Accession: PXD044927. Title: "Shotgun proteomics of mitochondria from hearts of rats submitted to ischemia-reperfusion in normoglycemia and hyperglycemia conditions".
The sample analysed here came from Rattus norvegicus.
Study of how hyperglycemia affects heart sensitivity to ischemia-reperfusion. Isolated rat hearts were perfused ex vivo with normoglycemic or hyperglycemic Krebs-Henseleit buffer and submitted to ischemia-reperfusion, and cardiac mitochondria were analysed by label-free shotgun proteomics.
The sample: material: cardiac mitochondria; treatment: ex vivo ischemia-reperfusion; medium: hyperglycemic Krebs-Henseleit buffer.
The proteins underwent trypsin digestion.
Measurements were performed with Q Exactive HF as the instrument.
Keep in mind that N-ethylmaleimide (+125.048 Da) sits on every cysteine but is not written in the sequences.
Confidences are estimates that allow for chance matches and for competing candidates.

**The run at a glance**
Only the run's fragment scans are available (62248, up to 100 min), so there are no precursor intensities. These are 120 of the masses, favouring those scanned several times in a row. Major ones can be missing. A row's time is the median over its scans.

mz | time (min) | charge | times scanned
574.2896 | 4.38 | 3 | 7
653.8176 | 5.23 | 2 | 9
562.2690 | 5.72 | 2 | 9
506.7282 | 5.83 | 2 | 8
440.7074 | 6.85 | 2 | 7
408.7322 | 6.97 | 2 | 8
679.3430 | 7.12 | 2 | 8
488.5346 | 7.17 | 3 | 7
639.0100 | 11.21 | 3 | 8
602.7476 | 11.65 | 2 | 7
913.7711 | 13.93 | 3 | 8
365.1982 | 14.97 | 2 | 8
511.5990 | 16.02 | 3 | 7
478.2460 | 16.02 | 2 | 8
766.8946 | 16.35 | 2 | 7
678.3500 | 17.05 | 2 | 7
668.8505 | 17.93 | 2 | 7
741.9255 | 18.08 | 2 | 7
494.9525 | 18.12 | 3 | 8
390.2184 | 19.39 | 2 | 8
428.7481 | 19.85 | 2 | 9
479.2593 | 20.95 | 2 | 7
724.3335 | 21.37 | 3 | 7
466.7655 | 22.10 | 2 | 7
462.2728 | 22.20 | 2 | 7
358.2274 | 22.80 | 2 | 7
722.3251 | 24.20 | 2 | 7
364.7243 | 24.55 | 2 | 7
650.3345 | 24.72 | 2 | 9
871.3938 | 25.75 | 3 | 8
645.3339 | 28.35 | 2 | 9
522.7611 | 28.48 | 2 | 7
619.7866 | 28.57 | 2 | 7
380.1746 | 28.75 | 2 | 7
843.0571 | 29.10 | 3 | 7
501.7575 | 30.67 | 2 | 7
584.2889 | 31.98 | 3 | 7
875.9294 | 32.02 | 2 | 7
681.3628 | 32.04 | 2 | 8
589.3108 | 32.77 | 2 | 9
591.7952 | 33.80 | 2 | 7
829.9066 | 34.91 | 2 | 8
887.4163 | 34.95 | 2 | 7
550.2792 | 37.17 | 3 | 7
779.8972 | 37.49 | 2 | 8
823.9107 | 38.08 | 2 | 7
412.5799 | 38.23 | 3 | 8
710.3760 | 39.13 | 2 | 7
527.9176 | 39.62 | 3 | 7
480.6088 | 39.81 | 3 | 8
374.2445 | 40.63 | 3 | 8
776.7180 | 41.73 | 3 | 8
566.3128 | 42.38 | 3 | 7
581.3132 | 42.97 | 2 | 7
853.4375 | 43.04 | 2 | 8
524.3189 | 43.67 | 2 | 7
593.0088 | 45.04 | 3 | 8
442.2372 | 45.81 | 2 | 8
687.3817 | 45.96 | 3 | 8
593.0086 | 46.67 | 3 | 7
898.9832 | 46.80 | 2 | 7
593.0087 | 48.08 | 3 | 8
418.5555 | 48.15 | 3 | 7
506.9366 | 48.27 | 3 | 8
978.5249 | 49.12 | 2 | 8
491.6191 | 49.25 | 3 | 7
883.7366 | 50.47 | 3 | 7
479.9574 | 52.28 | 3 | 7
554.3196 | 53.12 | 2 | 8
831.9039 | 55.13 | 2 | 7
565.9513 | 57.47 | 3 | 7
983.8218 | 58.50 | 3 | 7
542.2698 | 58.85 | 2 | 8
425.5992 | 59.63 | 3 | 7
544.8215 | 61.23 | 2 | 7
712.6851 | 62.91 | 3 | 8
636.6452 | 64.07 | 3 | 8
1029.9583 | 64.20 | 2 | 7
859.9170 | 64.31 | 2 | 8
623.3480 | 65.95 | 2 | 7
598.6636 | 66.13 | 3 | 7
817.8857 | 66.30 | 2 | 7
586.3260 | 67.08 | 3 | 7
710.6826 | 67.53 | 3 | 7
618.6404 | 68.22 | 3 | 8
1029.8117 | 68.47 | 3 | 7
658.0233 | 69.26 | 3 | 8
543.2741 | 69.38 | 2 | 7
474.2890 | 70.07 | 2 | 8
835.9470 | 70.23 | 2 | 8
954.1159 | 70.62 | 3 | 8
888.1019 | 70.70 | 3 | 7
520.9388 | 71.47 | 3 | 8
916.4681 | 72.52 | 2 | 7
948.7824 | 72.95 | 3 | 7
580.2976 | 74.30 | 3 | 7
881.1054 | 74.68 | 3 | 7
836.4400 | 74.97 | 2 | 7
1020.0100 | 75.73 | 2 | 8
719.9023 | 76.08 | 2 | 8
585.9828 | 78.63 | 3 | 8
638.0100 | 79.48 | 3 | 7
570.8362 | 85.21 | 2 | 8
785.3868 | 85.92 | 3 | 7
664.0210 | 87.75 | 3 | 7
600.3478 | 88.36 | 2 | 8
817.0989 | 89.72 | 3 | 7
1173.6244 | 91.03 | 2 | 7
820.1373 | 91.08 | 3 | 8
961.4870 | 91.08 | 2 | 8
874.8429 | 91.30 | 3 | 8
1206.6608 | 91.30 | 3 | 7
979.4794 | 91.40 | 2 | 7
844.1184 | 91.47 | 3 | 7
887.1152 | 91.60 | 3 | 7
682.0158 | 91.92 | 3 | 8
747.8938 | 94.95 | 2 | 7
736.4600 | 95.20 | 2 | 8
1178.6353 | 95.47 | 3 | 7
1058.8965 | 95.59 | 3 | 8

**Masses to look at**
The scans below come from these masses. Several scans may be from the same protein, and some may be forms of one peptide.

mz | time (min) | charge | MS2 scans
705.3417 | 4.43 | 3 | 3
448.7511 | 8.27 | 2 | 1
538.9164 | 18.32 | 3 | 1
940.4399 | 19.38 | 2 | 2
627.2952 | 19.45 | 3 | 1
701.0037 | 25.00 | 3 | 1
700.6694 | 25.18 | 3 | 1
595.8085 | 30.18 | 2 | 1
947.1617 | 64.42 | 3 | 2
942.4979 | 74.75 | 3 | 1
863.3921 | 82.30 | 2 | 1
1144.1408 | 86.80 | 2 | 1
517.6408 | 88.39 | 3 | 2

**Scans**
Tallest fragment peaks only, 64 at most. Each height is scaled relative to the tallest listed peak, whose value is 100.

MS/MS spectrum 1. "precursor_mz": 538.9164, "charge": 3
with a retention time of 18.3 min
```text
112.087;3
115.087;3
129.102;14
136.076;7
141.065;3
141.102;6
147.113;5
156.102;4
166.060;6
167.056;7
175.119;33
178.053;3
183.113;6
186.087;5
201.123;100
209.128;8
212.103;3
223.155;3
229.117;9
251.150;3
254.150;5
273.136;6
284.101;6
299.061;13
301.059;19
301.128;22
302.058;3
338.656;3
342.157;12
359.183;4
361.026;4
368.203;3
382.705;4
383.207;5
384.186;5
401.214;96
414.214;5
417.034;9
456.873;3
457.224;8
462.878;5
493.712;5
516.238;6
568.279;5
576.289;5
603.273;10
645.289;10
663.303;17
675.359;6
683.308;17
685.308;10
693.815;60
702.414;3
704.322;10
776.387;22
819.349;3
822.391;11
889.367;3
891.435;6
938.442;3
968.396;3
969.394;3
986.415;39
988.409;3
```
ID: DLPNRAEDTSDPER (confidence 0.99)
Source protein: Ryanodine receptor 2 (Ryr2, B0LPN4)
Peak identities: {"112.09": "imm(R-17)", "175.12": "y1", "201.12": "a2", "212.10": "int(PN)", "229.12": "b2", "368.20": "int(PNR)", "383.21": "y3-18", "384.19": "y3-17", "401.21": "y3", "462.88": "y12^3", "516.24": "y4", "603.27": "y5", "645.29": "y11^2", "683.31": "int(PNRAED)", "685.31": "y12-17^2", "693.82": "y12^2", "704.32": "y6", "819.35": "y7"}

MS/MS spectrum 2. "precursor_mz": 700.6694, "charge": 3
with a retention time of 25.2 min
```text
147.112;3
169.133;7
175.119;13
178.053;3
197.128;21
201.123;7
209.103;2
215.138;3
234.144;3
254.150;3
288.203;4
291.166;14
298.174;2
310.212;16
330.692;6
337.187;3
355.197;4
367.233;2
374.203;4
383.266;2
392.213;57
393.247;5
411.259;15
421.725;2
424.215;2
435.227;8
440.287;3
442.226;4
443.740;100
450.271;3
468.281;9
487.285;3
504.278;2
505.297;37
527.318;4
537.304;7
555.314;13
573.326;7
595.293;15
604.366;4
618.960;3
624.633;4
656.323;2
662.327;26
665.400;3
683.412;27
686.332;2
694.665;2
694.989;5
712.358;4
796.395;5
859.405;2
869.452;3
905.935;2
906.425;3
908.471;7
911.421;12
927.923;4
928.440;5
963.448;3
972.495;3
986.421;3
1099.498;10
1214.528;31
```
ID: DLPNRAEDTSDPERTVER (confidence 0.90)
Source protein: Ryanodine receptor 2 (Ryr2, B0LPN4)
Peak identities: {"175.12": "y1", "201.12": "a2", "298.17": "a3", "330.69": "y5^2", "435.23": "y7-17^2", "443.74": "y7^2", "504.28": "y4", "595.29": "y10^2", "624.63": "y16^3", "662.33": "y17^3", "694.67": "precursor-18^3", "694.99": "precursor-17^3", "712.36": "int(PERTVE)", "796.40": "b7", "869.45": "y7-17", "911.42": "b8", "927.92": "y16-17^2", "963.45": "b17^2", "1099.50": "b10", "1214.53": "b11"}

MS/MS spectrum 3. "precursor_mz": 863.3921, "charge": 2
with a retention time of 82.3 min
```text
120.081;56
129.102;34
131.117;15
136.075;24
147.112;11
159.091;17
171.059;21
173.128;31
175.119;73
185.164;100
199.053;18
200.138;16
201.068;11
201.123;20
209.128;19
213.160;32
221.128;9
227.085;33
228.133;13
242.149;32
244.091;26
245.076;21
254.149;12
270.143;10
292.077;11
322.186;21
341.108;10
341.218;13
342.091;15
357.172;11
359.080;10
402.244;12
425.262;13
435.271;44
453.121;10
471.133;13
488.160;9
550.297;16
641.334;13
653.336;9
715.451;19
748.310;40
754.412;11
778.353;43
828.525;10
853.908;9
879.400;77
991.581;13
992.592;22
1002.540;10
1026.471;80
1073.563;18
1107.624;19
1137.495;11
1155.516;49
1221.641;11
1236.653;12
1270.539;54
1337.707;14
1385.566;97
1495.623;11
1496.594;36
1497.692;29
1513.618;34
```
ID: VLQDDEFTCDLFR (confidence 0.99)
Source protein: Ryanodine receptor 2 (Ryr2, B0LPN4)
Peak identities: {"120.08": "imm(F)", "175.12": "y1", "185.16": "a2", "213.16": "b2", "242.15": "int(LQ)", "244.09": "int(QD)", "245.08": "int(DE)", "322.19": "y2", "341.22": "b3", "435.27": "y3", "488.16": "int(QDDE)", "550.30": "y4", "748.31": "y11-18^2", "778.35": "y5", "879.40": "y6", "1026.47": "y7", "1137.50": "y8-18", "1155.52": "y8", "1270.54": "y9", "1385.57": "y10", "1495.62": "y11-18", "1496.59": "y11-17", "1513.62": "y11"}

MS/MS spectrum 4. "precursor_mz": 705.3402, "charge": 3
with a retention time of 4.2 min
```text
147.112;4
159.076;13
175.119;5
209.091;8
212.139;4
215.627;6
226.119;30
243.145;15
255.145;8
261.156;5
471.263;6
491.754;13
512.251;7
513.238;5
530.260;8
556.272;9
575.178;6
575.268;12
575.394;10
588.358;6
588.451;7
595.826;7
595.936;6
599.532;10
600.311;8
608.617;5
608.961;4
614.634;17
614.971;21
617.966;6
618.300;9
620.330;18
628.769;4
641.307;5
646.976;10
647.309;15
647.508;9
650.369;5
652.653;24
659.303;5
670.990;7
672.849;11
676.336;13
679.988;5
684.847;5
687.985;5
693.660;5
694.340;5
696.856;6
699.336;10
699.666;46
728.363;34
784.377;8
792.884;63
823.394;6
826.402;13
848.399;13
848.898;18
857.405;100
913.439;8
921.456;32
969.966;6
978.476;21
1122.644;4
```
ID: SANKEESEKERPEEQAPR (confidence 0.99)
Source protein: Ryanodine receptor 2 (Ryr2, B0LPN4)
Peak identities: {"159.08": "b2", "175.12": "y1", "243.15": "int(NK)", "255.15": "y2-17", "471.26": "y4", "491.75": "y8^2", "512.25": "b5-18", "513.24": "b5-17", "530.26": "b5", "556.27": "y9^2", "600.31": "y5", "614.63": "y15^3", "614.97": "y15^3 13C", "620.33": "y10^2", "652.65": "y16^3", "659.30": "b6", "676.34": "y11-17^2", "684.85": "y11^2", "699.34": "precursor-18^3", "699.67": "precursor-17^3", "728.36": "y12^2", "784.38": "y13-17^2", "792.88": "y13^2", "826.40": "y7", "848.40": "y14-18^2", "848.90": "y14-17^2", "857.41": "y14^2", "921.46": "y15^2", "969.97": "y16-17^2", "978.48": "y16^2"}

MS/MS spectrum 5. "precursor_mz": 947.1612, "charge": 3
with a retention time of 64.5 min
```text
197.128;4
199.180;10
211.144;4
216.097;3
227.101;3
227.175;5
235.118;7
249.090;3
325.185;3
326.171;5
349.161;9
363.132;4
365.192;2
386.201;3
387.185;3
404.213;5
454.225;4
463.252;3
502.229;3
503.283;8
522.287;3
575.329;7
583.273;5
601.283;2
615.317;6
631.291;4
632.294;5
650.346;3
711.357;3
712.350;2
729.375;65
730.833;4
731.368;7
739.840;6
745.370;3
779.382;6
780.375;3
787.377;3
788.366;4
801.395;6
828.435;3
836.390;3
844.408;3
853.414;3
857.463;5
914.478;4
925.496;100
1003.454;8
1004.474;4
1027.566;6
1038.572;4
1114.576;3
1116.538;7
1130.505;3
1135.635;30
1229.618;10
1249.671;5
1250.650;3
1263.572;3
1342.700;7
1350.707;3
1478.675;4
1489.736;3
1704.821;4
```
ID: LIPHNPNAGLSDLM[Oxidation]TNPIPVPEVQEK (confidence 0.99)
Source protein: Ryanodine receptor 2 (Ryr2, B0LPN4)
Peak identities: {"197.13": "int(PV)", "199.18": "a2", "211.14": "int(IP)", "216.10": "int(TN)", "227.10": "int(PE)", "227.18": "b2", "235.12": "int(PH)", "249.09": "int(M[Oxidation]T)", "325.19": "int(NPI)", "326.17": "int(VPE)", "349.16": "int(PHN)", "363.13": "int(M[Oxidation]TN)", "365.19": "y6^2", "386.20": "y3-18", "387.19": "y3-17", "404.21": "y3", "454.23": "int(PEVQ)", "463.25": "y8^2", "503.28": "y4", "522.29": "int(PVPEV)", "575.33": "b5", "583.27": "int(PEVQE)", "615.32": "b12^2", "631.29": "int(PHNPNA)", "650.35": "int(PVPEVQ)", "711.36": "y6-18", "712.35": "y6-17", "729.38": "y6", "745.37": "b14^2", "787.38": "b15-17^2", "828.44": "y7", "844.41": "b16-17^2", "857.46": "b8", "914.48": "b9", "925.50": "y8", "1027.57": "b10", "1038.57": "y9", "1135.64": "y10", "1229.62": "b12", "1249.67": "y11", "1342.70": "b13", "1350.71": "y12", "1489.74": "b14", "1704.82": "b16"}

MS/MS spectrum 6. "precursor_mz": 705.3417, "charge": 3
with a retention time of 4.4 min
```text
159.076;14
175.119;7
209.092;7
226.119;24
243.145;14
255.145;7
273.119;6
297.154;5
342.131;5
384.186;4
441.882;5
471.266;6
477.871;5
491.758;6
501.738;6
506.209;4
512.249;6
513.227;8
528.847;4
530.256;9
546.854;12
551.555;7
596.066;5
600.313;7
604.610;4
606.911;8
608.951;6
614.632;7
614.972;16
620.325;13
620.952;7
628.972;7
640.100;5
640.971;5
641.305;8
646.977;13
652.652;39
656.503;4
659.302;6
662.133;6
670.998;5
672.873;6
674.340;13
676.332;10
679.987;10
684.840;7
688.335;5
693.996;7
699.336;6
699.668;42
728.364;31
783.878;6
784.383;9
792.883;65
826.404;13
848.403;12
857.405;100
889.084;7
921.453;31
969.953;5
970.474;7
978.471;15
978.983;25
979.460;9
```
The same precursor as scan 4 and at about the same time. Shared peaks include scan 4's y10^2, y11^2, y12^2, y13^2, y14^2, y15^2, y16^2 and y16^3.
ID: SANKEESEKERPEEQAPR (confidence 0.99)
Source protein: Ryanodine receptor 2 (Ryr2, B0LPN4)
Peak identities: {"159.08": "b2", "175.12": "y1", "243.15": "int(NK)", "255.15": "y2-17", "273.12": "b3", "297.15": "int(QAP)", "384.19": "b4-17", "471.27": "y4", "491.76": "y8^2", "512.25": "b5-18", "513.23": "b5-17", "530.26": "b5", "600.31": "y5", "620.33": "y10^2", "652.65": "y16^3", "659.30": "b6", "676.33": "y11-17^2", "684.84": "y11^2", "699.34": "precursor-18^3", "699.67": "precursor-17^3", "728.36": "y12^2", "783.88": "y13-18^2", "784.38": "y13-18^2 13C", "792.88": "y13^2", "826.40": "y7", "848.40": "y14-18^2", "857.41": "y14^2", "921.45": "y15^2", "969.95": "y16-17^2", "978.47": "y16^2"}

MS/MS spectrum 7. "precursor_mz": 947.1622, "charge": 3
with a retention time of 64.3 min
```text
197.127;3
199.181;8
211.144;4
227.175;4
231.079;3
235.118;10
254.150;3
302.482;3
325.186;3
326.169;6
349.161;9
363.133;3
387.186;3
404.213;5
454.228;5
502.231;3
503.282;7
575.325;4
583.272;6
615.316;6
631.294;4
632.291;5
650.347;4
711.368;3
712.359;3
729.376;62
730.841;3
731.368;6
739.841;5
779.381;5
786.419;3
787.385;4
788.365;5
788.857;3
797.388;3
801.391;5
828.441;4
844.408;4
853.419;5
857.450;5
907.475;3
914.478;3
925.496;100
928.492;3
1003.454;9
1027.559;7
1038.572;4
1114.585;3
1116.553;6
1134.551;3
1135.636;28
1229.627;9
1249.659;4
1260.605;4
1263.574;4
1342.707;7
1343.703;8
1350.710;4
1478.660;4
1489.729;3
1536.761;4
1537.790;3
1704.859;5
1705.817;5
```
Same precursor as scan 5 and at about the same time. The peaks in common include that scan's y4, y6, y7, y8, y9, y10, y11 and y12.
ID: LIPHNPNAGLSDLM[Oxidation]TNPIPVPEVQEK (confidence 0.99)
Source protein: Ryanodine receptor 2 (Ryr2, B0LPN4)
Peak identities: {"197.13": "int(PV)", "199.18": "a2", "211.14": "int(IP)", "227.18": "b2", "235.12": "int(PH)", "325.19": "int(NPI)", "326.17": "int(VPE)", "349.16": "int(PHN)", "363.13": "int(M[Oxidation]TN)", "387.19": "y3-17", "404.21": "y3", "454.23": "int(PEVQ)", "503.28": "y4", "575.33": "b5", "583.27": "int(PEVQE)", "615.32": "b12^2", "631.29": "int(PHNPNA)", "650.35": "int(PVPEVQ)", "711.37": "y6-18", "712.36": "y6-17", "729.38": "y6", "786.42": "b7", "787.39": "b15-17^2", "828.44": "y7", "844.41": "b16-17^2", "857.45": "b8", "907.48": "y8-18", "914.48": "b9", "925.50": "y8", "1027.56": "b10", "1038.57": "y9", "1114.59": "b11", "1135.64": "y10", "1229.63": "b12", "1249.66": "y11", "1342.71": "b13", "1343.70": "b13 13C", "1350.71": "y12", "1489.73": "b14", "1704.86": "b16"}

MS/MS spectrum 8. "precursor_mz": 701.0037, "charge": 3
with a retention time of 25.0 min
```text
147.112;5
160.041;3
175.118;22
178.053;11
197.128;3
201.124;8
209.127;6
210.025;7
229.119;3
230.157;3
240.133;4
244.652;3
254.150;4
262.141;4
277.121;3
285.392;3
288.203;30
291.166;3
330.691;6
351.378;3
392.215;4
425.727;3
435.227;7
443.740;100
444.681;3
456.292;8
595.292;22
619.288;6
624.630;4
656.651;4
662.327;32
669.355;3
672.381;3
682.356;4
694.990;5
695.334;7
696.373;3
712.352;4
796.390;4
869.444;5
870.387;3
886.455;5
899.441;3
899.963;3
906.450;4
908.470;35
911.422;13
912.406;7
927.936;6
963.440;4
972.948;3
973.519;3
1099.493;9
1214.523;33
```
ID: DLPNRAEDTSDPERTVER isolated at M+1 (confidence 0.90)
Source protein: Ryanodine receptor 2 (Ryr2, B0LPN4)
Peak identities: {"175.12": "y1", "201.12": "a2", "229.12": "b2", "330.69": "y5^2", "435.23": "y7-17^2", "443.74": "y7^2", "595.29": "y10^2", "624.63": "y16^3", "662.33": "y17^3", "694.99": "precursor-17^3", "796.39": "b7", "869.44": "y7-17", "911.42": "b8", "927.94": "y16-17^2", "963.44": "b17^2", "1099.49": "b10", "1214.52": "b11"}

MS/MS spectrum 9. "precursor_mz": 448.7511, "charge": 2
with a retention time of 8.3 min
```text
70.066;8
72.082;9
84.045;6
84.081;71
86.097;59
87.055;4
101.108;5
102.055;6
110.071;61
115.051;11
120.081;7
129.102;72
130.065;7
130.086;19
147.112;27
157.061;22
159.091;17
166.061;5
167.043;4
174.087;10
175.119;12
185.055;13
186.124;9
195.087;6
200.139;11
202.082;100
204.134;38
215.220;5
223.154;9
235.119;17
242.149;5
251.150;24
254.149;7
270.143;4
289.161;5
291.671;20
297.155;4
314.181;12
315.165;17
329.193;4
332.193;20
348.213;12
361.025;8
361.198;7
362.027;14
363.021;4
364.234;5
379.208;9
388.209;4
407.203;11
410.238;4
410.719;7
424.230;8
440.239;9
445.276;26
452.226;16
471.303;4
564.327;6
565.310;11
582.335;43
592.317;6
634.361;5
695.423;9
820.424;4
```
ID: SNIHLQGK (confidence 0.99)
Source protein: Ryanodine receptor 2 (Ryr2, B0LPN4)
Peak identities: {"84.05": "imm(Q-17)", "84.08": "imm(K-17)", "86.10": "imm(L/I)", "87.06": "imm(N)", "101.11": "imm(K)", "110.07": "imm(H)", "129.10": "y1-18", "130.09": "y1-17", "147.11": "y1", "174.09": "a2", "185.06": "b2-17", "186.12": "y2-18", "202.08": "b2", "204.13": "y2", "223.15": "int(IH-28)", "242.15": "int(LQ)", "251.15": "int(IH)", "291.67": "y5^2", "297.16": "b3-18", "314.18": "y3-18", "315.17": "b3", "332.19": "y3", "348.21": "y6^2", "364.23": "int(IHL)", "379.21": "int(HLQ)", "424.23": "a4", "440.24": "precursor-17^2", "445.28": "y4", "452.23": "b4", "565.31": "b5", "582.34": "y5", "695.42": "y6"}

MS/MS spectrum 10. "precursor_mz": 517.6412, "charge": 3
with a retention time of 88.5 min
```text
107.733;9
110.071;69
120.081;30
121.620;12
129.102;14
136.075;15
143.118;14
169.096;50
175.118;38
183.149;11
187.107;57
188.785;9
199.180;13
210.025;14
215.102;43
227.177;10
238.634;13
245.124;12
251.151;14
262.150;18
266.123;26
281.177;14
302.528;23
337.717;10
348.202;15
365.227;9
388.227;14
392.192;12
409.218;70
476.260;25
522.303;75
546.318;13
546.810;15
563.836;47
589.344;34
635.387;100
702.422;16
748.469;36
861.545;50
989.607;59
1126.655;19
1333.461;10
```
ID: VDPLHQLILLFSR (confidence 0.99)
Source protein: Ryanodine receptor 2 (Ryr2, B0LPN4)
Peak identities: {"110.07": "imm(H)", "120.08": "imm(F)", "175.12": "y1", "187.11": "a2", "199.18": "int(LI-28)", "215.10": "b2", "227.18": "int(LI)", "245.12": "y2-17", "251.15": "int(LH)", "262.15": "y2", "266.12": "int(HQ)", "348.20": "int(PLH)", "392.19": "y3-17", "409.22": "y3", "476.26": "int(PLHQ)", "522.30": "y4", "563.84": "y9^2", "589.34": "int(PLHQL)", "635.39": "y5", "748.47": "y6", "861.55": "y7", "989.61": "y8", "1126.66": "y9"}

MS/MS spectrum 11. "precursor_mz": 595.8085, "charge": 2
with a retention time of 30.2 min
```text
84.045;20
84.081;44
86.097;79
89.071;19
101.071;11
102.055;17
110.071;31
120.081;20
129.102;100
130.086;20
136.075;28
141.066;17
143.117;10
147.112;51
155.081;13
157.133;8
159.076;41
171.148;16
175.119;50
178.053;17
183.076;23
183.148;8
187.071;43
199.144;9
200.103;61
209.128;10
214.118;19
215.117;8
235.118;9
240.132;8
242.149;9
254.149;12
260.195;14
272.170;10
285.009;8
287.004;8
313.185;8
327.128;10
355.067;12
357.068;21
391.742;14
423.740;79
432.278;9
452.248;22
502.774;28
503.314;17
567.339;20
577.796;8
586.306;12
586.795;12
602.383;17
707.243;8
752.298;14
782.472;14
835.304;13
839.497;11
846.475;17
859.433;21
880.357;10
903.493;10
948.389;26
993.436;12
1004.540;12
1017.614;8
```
ID: GETGPM[Oxidation]VAATLK (confidence 0.99)
Source protein: Ryanodine receptor 2 (Ryr2, B0LPN4)
Peak identities: {"84.05": "imm(E-18)", "84.08": "imm(K-17)", "86.10": "imm(L/I)", "102.06": "imm(E)", "129.10": "y1-18", "130.09": "y1-17", "147.11": "y1", "159.08": "a2", "187.07": "b2", "242.15": "int(VAA)", "260.20": "y2", "327.13": "b4-18", "391.74": "y8-64^2", "423.74": "y8^2", "432.28": "y4", "452.25": "y9^2", "502.77": "y10^2", "503.31": "y5", "586.80": "precursor-18^2", "602.38": "y6", "782.47": "y8-64", "839.50": "y9-64", "846.48": "y8", "903.49": "y9", "1004.54": "y10"}

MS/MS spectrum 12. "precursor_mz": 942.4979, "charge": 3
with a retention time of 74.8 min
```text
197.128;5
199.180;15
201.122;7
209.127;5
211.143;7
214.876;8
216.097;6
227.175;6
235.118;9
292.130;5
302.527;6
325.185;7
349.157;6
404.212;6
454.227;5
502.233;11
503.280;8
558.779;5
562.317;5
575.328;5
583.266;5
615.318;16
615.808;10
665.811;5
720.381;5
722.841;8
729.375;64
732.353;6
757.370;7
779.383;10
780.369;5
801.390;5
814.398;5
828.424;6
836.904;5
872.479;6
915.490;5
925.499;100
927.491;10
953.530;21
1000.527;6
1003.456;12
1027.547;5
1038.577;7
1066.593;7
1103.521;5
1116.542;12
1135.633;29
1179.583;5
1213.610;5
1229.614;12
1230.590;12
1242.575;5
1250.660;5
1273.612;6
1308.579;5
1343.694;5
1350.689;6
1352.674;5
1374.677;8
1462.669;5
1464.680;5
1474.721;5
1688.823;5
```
ID: LIPHNPNAGLSDLMTNPIPVPEVQEK isolated at M+2 (confidence 0.55); or LIPHNPN[Deamidated]AGLSDLMTNPIPVPEVQEK isolated at M+1 (confidence 0.20); or LIPHNPNAGLSDLMTN[Deamidated]PIPVPEVQEK isolated at M+1 (confidence 0.10)
Source protein: Ryanodine receptor 2 (Ryr2, B0LPN4)
Peak identities for the leading candidate: {"197.13": "int(PV)", "199.18": "a2", "201.12": "int(LS)", "211.14": "int(IP)", "216.10": "int(TN)", "227.18": "b2", "235.12": "int(PH)", "325.19": "int(NPI)", "404.21": "y3", "454.23": "int(PEVQ)", "503.28": "y4", "575.33": "b5", "583.27": "int(PEVQE)", "615.32": "b12^2", "729.38": "y6", "779.38": "b15-17^2", "925.50": "y8", "1038.58": "y9", "1135.63": "y10", "1229.61": "b12", "1688.82": "b16"}

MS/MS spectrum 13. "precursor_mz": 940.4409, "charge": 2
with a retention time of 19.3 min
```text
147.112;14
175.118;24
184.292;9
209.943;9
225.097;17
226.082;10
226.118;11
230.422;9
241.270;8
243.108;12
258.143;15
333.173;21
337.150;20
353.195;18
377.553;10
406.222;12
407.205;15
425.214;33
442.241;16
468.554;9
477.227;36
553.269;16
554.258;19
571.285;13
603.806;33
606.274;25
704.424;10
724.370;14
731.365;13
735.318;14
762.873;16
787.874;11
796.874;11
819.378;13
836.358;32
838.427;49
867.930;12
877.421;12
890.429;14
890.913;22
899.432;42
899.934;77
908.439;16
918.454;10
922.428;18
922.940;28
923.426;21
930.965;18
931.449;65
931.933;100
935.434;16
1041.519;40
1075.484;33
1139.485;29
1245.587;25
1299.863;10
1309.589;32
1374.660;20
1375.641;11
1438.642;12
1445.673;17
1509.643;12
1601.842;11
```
ID: QNKAEGLGM[Oxidation]VTEEGSGEK (confidence 0.99)
Source protein: Ryanodine receptor 2 (Ryr2, B0LPN4)
Peak identities: {"147.11": "y1", "225.10": "b2-18", "226.08": "b2-17", "243.11": "b2", "258.14": "y2-18", "333.17": "y3", "353.20": "b3-18", "425.21": "b4-17", "442.24": "b4", "477.23": "y5", "553.27": "b5-18", "554.26": "b5-17", "571.29": "b5", "606.27": "y6", "724.37": "b7-17", "735.32": "y7", "819.38": "y16^2", "836.36": "y8", "908.44": "precursor-64^2", "931.45": "precursor-18^2", "931.93": "precursor-17^2", "935.43": "y9", "1075.48": "y11-64", "1139.49": "y11", "1245.59": "y13-64", "1309.59": "y13", "1438.64": "y14", "1445.67": "y15-64"}

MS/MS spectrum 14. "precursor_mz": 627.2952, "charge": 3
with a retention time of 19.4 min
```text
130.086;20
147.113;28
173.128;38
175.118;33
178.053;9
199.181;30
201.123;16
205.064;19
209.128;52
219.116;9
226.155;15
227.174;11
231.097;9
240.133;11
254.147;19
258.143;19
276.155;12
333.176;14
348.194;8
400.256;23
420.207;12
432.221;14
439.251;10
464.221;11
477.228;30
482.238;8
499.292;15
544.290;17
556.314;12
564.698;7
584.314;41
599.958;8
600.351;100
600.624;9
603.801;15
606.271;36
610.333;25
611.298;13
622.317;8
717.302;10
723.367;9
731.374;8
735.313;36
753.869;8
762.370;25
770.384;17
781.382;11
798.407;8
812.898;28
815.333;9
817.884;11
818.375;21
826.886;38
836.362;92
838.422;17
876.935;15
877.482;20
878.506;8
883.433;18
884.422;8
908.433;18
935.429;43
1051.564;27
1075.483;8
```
The same neutral mass as scan 13, in a different charge state and at about the same time. Shared peaks include that scan's y1, y3, y5, y6, y7, y8 and y9.
ID: QNKAEGLGM[Oxidation]VTEEGSGEK (confidence 0.99)
Source protein: Ryanodine receptor 2 (Ryr2, B0LPN4)
Peak identities: {"130.09": "y1-17", "147.11": "y1", "258.14": "y2-18", "276.16": "y2", "333.18": "y3", "420.21": "y4", "464.22": "b9-18^2", "477.23": "y5", "606.27": "y6", "717.30": "y7-18", "735.31": "y7", "781.38": "b8-17", "798.41": "b8", "836.36": "y8", "935.43": "y9", "1075.48": "y11-64"}

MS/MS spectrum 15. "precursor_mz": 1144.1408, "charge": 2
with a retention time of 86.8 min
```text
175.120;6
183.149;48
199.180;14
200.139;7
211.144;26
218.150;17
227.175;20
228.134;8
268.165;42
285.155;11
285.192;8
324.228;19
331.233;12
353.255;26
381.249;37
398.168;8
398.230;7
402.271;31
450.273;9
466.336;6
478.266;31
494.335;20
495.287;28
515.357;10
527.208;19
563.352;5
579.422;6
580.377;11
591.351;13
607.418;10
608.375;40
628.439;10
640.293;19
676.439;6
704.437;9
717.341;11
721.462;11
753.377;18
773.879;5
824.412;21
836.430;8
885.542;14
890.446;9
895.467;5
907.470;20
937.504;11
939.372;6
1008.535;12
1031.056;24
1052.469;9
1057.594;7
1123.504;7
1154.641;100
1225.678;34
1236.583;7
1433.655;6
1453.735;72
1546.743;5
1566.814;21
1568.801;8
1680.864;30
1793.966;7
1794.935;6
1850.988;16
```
ID: LLPIGLNICAPGDQELIALAK (confidence 0.99)
Source protein: Ryanodine receptor 2 (Ryr2, B0LPN4)
Peak identities: {"183.15": "int(LP-28)", "199.18": "a2", "200.14": "y2-18", "211.14": "int(LP)", "218.15": "y2", "227.18": "b2", "228.13": "int(LN)", "268.17": "int(PIG)", "285.16": "int(GLN)", "324.23": "b3", "331.23": "y3", "381.25": "int(LPIG)", "398.17": "int(PGDQ)", "402.27": "y4", "466.34": "a5", "494.34": "b5", "515.36": "y5", "527.21": "int(PGDQE)", "579.42": "a6", "607.42": "b6", "608.38": "int(PIGLNI)", "628.44": "y6", "640.29": "int(PGDQEL)", "704.44": "b7-17", "721.46": "b7", "885.54": "y8", "1031.06": "y19^2", "1057.59": "y10", "1154.64": "y11", "1225.68": "y12", "1453.74": "y13", "1566.81": "y14", "1680.86": "y15"}

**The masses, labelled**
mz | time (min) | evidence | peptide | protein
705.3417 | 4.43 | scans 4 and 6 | SANKEESEKERPEEQAPR | Ryr2
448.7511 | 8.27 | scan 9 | SNIHLQGK | Ryr2
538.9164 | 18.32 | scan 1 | DLPNRAEDTSDPER | Ryr2
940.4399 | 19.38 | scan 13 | QNKAEGLGM[Oxidation]VTEEGSGEK | Ryr2
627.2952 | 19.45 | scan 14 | QNKAEGLGM[Oxidation]VTEEGSGEK | Ryr2
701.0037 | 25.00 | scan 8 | DLPNRAEDTSDPERTVER isolated at M+1 | Ryr2
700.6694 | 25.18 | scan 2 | DLPNRAEDTSDPERTVER | Ryr2
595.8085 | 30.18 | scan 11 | GETGPM[Oxidation]VAATLK | Ryr2
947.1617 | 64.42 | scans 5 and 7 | LIPHNPNAGLSDLM[Oxidation]TNPIPVPEVQEK | Ryr2
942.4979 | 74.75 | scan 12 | LIPHNPNAGLSDLMTNPIPVPEVQEK isolated at M+2 (uncertain) | Ryr2
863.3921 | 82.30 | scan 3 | VLQDDEFTCDLFR | Ryr2
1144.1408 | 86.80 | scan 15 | LLPIGLNICAPGDQELIALAK | Ryr2
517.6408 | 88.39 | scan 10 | VDPLHQLILLFSR | Ryr2

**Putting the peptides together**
- Scans 1, 2, 3, 4, 5, 6, 7, 8, 9, 10, 11, 12, 13, 14 and 15: 10 peptides of Ryanodine receptor 2 (Ryr2, B0LPN4). These scans cover residues 3465-3485, 3503-3510, 3525-3542, 3641-3653, 3737-3748, 3799-3829, 4203-4220 and 4381-4406 of its 4955 residues.